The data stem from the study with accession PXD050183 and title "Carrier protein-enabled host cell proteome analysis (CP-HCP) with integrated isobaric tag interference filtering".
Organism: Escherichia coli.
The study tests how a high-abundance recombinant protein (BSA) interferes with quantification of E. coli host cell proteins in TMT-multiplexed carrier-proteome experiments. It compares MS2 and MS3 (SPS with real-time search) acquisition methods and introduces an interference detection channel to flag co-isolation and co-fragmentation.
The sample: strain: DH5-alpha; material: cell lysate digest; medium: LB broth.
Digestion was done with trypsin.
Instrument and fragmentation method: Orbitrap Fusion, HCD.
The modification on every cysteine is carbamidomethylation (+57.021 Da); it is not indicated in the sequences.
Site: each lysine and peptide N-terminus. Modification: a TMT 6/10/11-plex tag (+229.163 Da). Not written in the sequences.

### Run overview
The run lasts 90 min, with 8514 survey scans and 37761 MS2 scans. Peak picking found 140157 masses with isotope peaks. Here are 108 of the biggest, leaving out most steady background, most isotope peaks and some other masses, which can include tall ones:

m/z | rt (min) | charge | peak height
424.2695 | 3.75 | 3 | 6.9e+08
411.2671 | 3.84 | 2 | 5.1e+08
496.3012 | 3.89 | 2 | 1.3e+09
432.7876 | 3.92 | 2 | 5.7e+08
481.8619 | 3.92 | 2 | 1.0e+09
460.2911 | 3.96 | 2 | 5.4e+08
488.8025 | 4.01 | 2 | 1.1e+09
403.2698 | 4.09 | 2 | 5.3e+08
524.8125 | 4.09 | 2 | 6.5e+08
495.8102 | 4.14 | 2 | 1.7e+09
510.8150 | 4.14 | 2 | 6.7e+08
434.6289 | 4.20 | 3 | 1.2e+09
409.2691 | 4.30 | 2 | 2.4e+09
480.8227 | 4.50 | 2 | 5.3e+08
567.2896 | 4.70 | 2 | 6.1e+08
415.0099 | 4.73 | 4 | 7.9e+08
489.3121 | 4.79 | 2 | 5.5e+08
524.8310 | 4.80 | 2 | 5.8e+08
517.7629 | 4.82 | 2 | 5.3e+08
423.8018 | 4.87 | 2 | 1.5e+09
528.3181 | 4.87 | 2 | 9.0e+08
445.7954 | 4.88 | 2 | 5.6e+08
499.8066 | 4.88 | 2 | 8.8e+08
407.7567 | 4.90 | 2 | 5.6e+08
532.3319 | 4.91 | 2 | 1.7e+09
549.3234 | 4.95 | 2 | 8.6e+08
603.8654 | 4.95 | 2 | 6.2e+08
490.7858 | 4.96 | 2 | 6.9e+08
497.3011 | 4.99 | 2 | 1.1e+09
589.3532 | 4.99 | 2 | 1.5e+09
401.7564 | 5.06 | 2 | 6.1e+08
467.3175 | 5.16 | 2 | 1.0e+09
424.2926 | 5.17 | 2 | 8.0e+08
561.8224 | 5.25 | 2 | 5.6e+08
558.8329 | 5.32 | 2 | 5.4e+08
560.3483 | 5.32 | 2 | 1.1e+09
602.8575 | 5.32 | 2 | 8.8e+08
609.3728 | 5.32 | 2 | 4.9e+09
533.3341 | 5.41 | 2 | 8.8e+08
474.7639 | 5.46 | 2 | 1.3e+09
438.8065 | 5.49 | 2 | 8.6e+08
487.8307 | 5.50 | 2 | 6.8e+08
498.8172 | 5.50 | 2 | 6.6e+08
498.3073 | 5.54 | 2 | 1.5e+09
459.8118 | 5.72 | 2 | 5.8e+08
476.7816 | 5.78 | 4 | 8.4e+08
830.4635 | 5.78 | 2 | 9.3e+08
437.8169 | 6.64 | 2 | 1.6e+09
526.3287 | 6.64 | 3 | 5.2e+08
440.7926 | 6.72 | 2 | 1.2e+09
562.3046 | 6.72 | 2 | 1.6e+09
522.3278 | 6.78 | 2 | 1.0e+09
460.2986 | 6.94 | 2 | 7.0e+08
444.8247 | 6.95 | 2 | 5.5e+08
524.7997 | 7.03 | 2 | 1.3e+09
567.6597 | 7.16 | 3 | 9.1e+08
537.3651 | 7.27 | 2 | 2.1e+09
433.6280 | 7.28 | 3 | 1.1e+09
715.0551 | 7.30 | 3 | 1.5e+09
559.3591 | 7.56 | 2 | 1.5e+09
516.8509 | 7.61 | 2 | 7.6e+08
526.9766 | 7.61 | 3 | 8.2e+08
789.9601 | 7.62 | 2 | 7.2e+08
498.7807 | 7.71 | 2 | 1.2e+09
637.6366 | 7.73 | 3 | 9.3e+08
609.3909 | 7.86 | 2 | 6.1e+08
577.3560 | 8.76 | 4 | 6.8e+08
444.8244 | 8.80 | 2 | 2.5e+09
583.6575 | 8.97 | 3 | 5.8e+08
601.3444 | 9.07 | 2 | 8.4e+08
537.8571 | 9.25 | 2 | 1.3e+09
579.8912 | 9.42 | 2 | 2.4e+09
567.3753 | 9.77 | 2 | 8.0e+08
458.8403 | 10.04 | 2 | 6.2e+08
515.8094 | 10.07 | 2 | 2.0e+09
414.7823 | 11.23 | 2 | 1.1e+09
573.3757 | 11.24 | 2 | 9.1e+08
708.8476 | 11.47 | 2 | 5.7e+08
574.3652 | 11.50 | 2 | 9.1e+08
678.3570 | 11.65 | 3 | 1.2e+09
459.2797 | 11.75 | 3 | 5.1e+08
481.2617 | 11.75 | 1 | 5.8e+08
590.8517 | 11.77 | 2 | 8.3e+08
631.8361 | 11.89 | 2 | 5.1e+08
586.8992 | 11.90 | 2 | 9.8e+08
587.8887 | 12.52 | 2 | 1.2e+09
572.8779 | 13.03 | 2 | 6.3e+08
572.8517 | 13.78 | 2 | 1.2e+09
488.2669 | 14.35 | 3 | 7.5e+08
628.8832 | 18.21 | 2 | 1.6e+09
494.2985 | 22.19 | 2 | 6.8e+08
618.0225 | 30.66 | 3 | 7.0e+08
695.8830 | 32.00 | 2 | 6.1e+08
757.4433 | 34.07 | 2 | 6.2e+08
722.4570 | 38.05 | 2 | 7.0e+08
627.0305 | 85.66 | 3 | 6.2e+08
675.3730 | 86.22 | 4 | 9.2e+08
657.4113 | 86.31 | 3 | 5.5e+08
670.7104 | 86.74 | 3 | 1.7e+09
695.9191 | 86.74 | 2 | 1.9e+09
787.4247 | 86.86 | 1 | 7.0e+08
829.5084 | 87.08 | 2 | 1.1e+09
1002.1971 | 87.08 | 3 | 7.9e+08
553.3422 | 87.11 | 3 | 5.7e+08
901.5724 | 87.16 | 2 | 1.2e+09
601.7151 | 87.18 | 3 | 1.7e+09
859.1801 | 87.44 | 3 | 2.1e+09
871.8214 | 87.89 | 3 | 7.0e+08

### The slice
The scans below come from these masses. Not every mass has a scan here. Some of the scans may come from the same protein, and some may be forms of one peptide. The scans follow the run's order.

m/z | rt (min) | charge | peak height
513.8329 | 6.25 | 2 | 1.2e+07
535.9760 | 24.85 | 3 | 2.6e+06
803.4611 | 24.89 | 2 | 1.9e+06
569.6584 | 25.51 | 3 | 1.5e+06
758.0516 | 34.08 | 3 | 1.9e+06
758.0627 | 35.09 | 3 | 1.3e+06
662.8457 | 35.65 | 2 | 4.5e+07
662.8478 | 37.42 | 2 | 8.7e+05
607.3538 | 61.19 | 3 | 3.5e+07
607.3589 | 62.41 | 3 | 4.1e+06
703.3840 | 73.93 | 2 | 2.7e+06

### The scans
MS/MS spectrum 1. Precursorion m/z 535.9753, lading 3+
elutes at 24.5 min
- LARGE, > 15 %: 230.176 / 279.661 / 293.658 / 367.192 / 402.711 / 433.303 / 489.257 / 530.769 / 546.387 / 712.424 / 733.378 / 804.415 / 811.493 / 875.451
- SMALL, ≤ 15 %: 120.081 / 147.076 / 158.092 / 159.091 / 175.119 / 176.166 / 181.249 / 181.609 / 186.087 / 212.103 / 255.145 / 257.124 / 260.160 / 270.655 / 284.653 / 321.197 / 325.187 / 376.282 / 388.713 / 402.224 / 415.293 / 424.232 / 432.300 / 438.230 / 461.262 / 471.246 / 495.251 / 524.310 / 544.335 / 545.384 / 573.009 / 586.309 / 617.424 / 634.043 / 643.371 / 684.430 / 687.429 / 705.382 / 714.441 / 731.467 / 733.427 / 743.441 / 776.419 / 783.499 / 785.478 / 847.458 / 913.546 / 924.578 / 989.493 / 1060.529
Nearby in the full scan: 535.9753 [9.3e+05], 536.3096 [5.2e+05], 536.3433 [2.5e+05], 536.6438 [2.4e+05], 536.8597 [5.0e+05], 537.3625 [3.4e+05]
Ranked matches: {"GDSPFAANALGK": "near certain, 99%"}
Source protein: Protein/nucleic acid deglycase 1 (hchA, P31658)
Peak annotations: immonium F (120.081), int. AN-CO (158.092), int. AN (186.087), y1 (376.282), b2 (402.224), y2-H2O (415.293), y2 (433.303), a3 (461.262), b3-H2O (471.246), b3 (489.257), y3 (546.387), b4 (586.309), y4 (617.424), a5 (705.382), y5-NH3 (714.441), y5 (731.467), b5 (733.378), a6 (776.419), y6-NH3 (785.478), b6 (804.415), a7 (847.458), b7 (875.451), b8 (989.493), b9 (1060.529)

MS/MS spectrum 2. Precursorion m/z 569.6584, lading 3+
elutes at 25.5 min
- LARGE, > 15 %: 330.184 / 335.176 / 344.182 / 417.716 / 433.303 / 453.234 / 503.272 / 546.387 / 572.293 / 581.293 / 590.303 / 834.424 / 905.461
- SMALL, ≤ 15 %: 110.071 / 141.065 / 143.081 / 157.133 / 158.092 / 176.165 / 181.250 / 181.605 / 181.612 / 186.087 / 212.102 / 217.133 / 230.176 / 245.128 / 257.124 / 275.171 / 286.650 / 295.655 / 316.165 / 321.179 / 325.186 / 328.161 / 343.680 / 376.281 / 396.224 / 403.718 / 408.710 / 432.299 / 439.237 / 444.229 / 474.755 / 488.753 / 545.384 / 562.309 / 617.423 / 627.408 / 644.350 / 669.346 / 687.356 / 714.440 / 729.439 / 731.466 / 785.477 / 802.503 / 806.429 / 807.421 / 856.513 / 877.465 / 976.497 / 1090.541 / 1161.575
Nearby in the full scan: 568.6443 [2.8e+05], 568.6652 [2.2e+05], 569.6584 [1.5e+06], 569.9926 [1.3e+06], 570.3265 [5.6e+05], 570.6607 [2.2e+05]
Compared with scan 1, this peptide measures about 101.05 Da heavier. The peaks in common include scan 1's y1, y2, y3, y4 and y5. Moved by the same mass: that scan's b2 to 503.272 (b3 here), b3 to 590.303 (b4 here), b4 to 687.356 (b5 here), b5 to 834.424 (b6 here), b6 to 905.461 (b7 here).
Ranked matches: {"TGDSPFAANALGK": "near certain, 99%"}
Source protein: Protein/nucleic acid deglycase 1 (hchA, P31658)
Peak annotations: int. AA (143.081), int. AN-CO (158.092), int. AN (186.087), int. PF-CO (217.133), int. PF (245.128), int. AAN (257.124), int. PFA (316.165), int. AANA (328.161), y1 (376.281), y2 (433.303), b3 (503.272), y3 (546.387), a4 (562.309), b4-H2O (572.293), b4 (590.303), y4 (617.423), b5-H2O (669.346), b5 (687.356), y5-NH3 (714.440), y5 (731.466), y6-NH3 (785.477), y6 (802.503), a6 (806.429), b6 (834.424), y7-NH3 (856.513), a7 (877.465), b7 (905.461), b8 (976.497), b9 (1090.541), b10 (1161.575)

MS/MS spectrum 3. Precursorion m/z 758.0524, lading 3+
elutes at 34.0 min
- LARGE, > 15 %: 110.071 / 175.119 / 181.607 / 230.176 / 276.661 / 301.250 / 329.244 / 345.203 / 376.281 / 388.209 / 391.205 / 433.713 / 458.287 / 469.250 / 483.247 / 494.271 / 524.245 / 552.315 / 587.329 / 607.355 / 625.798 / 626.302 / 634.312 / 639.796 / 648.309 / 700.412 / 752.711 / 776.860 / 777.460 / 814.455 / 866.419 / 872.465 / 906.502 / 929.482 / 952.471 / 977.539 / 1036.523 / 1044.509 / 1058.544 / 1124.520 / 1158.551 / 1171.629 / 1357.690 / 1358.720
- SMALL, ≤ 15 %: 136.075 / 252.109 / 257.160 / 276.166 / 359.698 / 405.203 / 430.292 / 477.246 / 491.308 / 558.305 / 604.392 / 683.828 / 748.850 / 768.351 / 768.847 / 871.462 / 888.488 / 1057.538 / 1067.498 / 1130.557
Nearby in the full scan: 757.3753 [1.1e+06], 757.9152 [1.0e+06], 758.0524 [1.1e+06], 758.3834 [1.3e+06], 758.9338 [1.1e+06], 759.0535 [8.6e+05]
Ranked matches: {"VEEINDDNHAEGLIGYVR": "near certain, 99%"}
Source protein: Spermidine/putrescine import ATP-binding protein PotA (potA, P69876)
Peak annotations: immonium H (110.071), immonium Y (136.075), y1 (175.119), int. NH (252.109), y2-NH3 (257.160), a1 (301.250), b1 (329.244), a2 (430.292), b2 (458.287), y4-NH3 (477.246), y4 (494.271), b3 (587.329), y5 (607.355), b9-NH3++ (639.796), b9++ (648.309), b10++ (683.828), b4 (700.412), b12-NH3++ (768.351), b12-NH3++ isotope (768.847), b12++ (776.860), y7 (777.460), b5 (814.455), y8-H2O (888.488), y8 (906.502), b6 (929.482), y9 (977.539), b7 (1044.509), a8 (1130.557), b8 (1158.551)

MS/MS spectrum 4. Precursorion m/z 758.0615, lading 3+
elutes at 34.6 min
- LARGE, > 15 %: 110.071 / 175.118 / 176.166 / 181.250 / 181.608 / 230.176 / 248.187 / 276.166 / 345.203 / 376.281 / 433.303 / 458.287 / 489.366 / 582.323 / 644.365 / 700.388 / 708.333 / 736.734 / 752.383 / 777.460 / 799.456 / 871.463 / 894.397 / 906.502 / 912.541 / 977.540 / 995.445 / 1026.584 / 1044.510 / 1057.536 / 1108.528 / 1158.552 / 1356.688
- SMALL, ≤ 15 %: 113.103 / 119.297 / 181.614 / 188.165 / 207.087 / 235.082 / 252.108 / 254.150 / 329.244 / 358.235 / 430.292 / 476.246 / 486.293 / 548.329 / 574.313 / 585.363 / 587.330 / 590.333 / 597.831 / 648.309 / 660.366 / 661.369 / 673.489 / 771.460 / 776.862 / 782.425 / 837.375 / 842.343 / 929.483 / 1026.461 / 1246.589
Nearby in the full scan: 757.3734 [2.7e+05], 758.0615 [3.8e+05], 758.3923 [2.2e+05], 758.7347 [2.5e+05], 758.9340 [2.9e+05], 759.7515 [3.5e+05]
The same precursor as scan 3. The peaks in common include scan 3's b7, b8, b9++, b12++, y1, y7, y8 and y9.
Ranked matches: {"VEEINDDNHAEGLIGYVR": "near certain, 98%"}
Source protein: Spermidine/putrescine import ATP-binding protein PotA (potA, P69876)
Peak annotations: immonium H (110.071), y1 (175.118), b1 (329.244), a2 (430.292), b2 (458.287), b3 (587.330), y5-NH3 (590.333), b9++ (648.309), prec-NH3+++ (752.383), b12++ (776.862), y7 (777.460), y8 (906.502), b6 (929.483), y9 (977.540), b7 (1044.510), b8 (1158.552)
Likely also present: QQVDVINHLTGEAMTETR/3 at m/z 757.73, with y2 (276.166), b2 (486.293), b3 (585.363), b4 (700.388), y6 (708.333), b5 (799.456), y7 (837.375), y8 (894.397), b6 (912.541), y9 (995.445), b7 (1026.584), y10 (1108.528)

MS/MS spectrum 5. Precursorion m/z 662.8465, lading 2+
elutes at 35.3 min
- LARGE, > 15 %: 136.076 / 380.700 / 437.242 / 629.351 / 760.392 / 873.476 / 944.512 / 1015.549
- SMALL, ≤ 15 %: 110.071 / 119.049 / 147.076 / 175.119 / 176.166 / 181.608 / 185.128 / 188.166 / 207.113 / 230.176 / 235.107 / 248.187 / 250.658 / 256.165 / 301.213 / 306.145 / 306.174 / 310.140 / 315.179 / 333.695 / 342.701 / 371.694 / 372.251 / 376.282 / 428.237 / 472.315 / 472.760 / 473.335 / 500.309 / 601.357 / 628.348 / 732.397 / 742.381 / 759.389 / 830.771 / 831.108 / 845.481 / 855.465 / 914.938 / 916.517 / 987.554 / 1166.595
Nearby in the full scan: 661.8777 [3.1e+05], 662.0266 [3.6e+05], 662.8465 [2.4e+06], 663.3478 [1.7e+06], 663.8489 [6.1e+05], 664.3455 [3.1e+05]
Ranked matches: {"AAQEMLAAYAG": "near certain, 99%"}
Source protein: Protein/nucleic acid deglycase 1 (hchA, P31658)
Peak annotations: immonium Y (136.076), y2 (147.076), int. LA (185.128), int. AY-CO (207.113), int. AY (235.107), int. LAA (256.165), b1 (301.213), int. AAY (306.145), y3 (310.140), b2 (372.251), a3 (472.315), b3 (500.309), a4 (601.357), b4 (629.351), a5 (732.397), b5-H2O (742.381), b5 (760.392), a6 (845.481), b6-H2O (855.465), b6 (873.476), a7 (916.517), b7 (944.512), a8 (987.554), b8 (1015.549)

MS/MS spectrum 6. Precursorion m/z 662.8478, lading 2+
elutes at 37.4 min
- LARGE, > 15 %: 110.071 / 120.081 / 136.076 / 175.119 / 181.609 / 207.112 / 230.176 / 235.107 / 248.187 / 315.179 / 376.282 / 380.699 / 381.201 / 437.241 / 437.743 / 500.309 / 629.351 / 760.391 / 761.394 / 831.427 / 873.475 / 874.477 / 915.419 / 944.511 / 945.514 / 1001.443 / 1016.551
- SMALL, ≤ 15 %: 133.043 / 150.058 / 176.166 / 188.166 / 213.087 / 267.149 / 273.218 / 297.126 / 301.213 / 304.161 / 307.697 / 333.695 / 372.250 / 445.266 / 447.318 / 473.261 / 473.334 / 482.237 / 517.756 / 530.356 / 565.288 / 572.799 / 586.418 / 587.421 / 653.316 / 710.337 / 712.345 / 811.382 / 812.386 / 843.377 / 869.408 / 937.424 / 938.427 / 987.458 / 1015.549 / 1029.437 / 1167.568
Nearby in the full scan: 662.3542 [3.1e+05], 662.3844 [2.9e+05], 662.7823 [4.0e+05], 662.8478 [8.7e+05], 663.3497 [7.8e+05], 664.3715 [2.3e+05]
Same precursor as scan 5, but 2 min later. Shared peaks include that scan's b1, b2, b3, b4, b5, b6, b7 and b8.
Ranked matches: {"AAQEMLAAYAG": "near certain, 99%"}
Source protein: Protein/nucleic acid deglycase 1 (hchA, P31658)
Peak annotations: immonium Y (136.076), a1 (273.218), b1 (301.213), b2 (372.250), b3 (500.309), b4 (629.351), b5 (760.391), b6 (873.475), b7 (944.511), b8 (1015.549)

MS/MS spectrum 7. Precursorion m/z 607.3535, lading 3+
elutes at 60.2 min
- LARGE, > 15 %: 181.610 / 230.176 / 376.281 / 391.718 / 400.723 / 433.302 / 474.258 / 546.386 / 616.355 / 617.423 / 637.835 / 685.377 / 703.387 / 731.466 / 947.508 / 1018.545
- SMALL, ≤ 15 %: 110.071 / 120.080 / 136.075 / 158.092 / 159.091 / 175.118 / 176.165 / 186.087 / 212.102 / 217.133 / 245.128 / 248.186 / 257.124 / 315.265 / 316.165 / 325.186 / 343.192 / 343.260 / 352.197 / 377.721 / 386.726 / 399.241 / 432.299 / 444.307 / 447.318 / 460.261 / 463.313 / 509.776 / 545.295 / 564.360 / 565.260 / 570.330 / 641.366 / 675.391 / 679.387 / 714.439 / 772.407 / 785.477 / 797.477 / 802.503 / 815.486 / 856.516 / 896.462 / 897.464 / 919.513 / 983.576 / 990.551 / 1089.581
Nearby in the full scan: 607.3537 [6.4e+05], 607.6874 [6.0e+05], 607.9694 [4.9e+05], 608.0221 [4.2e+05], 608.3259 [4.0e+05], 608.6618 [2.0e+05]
Compared with scan 2, the neutral mass is about 113.09 Da heavier. Recurring here: scan 2's y1, y2, y3, y4, y5 and y6. Moved by the same mass: scan 2's b3 to 616.355 (b4 here), b4 to 703.387 (b5 here), b6 to 947.508 (b7 here), b7 to 1018.545 (b8 here), b8 to 1089.581 (b9 here).
Ranked matches: {"LTGDSPFAANALGK": "near certain, 99%"}
Source protein: Protein/nucleic acid deglycase 1 (hchA, P31658)
Peak annotations: immonium F (120.080), a1 (315.265), b1 (343.260), y1 (376.281), y2 (433.302), b2 (444.307), y3 (546.386), b4 (616.355), y4 (617.423), a5 (675.391), b5-H2O (685.377), b5 (703.387), y5-NH3 (714.439), y5 (731.466), y6-NH3 (785.477), y6 (802.503), y7-NH3 (856.516), a7 (919.513), b7 (947.508), a8 (990.551), b8 (1018.545), b9 (1089.581)

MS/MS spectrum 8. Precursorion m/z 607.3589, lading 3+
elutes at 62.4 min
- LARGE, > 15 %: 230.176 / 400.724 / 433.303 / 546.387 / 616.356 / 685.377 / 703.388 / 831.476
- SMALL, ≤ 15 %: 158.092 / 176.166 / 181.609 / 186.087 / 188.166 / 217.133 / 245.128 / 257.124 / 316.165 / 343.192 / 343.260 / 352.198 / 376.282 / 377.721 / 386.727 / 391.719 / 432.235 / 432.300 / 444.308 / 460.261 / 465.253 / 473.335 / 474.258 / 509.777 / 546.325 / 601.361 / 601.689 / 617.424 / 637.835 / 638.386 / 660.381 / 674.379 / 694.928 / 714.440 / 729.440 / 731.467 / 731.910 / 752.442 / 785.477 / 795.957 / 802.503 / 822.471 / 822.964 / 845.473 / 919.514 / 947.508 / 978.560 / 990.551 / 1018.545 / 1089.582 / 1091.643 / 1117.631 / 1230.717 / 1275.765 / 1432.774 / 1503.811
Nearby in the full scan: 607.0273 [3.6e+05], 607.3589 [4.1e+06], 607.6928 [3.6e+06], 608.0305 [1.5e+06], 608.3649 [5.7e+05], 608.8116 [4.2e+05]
The same precursor as scan 7, but 2 min later. The peaks in common include that scan's b8, b9, y1, y2, y3, y4, y5 and y6.
Ranked matches: {"LTGDSPFAANALGK": "very likely, 90%"}
Source protein: Protein/nucleic acid deglycase 1 (hchA, P31658)
Peak annotations: int. AN-CO (158.092), int. AN (186.087), int. PF-CO (217.133), int. PF (245.128), int. AAN (257.124), b1 (343.260), y1 (376.282), y2 (433.303), b2 (444.308), a3 (473.335), y3 (546.387), prec-H2O+++ (601.361), prec-NH3+++ (601.689), b4 (616.356), y4 (617.424), b5-H2O (685.377), b5 (703.388), y5-NH3 (714.440), y5 (731.467), y6-NH3 (785.477), y6 (802.503), a7 (919.514), b7 (947.508), a8 (990.551), b8 (1018.545), b9 (1089.582)

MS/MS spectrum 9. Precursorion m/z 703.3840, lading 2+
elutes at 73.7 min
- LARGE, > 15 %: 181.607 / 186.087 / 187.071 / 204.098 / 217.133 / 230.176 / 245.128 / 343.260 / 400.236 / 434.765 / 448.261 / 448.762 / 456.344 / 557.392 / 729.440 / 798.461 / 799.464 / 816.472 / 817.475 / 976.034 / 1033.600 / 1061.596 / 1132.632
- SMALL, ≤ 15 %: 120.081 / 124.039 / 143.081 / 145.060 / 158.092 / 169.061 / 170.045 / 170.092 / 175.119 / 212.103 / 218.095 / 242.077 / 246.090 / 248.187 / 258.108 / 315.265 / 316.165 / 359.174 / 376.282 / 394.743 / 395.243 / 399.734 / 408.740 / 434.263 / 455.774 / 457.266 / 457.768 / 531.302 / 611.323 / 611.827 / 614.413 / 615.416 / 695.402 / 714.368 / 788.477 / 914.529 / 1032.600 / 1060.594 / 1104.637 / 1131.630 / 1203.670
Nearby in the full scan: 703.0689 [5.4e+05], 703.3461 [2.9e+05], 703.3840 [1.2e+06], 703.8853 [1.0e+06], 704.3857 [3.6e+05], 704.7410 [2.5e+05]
Ranked matches: {"LLTGDSPFAANA": "near certain, 99%"}
Source protein: Protein/nucleic acid deglycase 1 (hchA, P31658)
Peak annotations: immonium F (120.081), y2-H2O (186.087), y2-NH3 (187.071), y2 (204.098), y3-NH3 (258.108), a1 (315.265), int. PFA (316.165), b1 (343.260), b2 (456.344), b3 (557.392), b4 (614.413), b5 (729.440), a6 (788.477), b6-H2O (798.461), b6 (816.472), a8 (1032.600), b8 (1060.594), b9 (1131.630)

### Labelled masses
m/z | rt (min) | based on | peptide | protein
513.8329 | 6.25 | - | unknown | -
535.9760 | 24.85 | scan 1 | GDSPFAANALGK | hchA
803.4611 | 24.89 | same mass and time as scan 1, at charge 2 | GDSPFAANALGK | hchA
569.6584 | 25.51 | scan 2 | TGDSPFAANALGK | hchA
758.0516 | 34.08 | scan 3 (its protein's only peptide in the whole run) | VEEINDDNHAEGLIGYVR | potA (rests on one peptide)
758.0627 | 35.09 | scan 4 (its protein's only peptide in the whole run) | VEEINDDNHAEGLIGYVR | potA (rests on one peptide)
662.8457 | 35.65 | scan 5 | AAQEMLAAYAG | hchA
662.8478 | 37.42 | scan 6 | AAQEMLAAYAG | hchA
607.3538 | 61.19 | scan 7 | LTGDSPFAANALGK | hchA
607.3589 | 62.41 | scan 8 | LTGDSPFAANALGK | hchA
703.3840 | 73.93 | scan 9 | LLTGDSPFAANA | hchA

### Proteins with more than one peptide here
- Scans 1, 2, 5, 6, 7, 8 and 9: 5 peptides of Protein/nucleic acid deglycase 1 (hchA, P31658). These scans cover residues 257-271 and 273-283 of its 283 residues.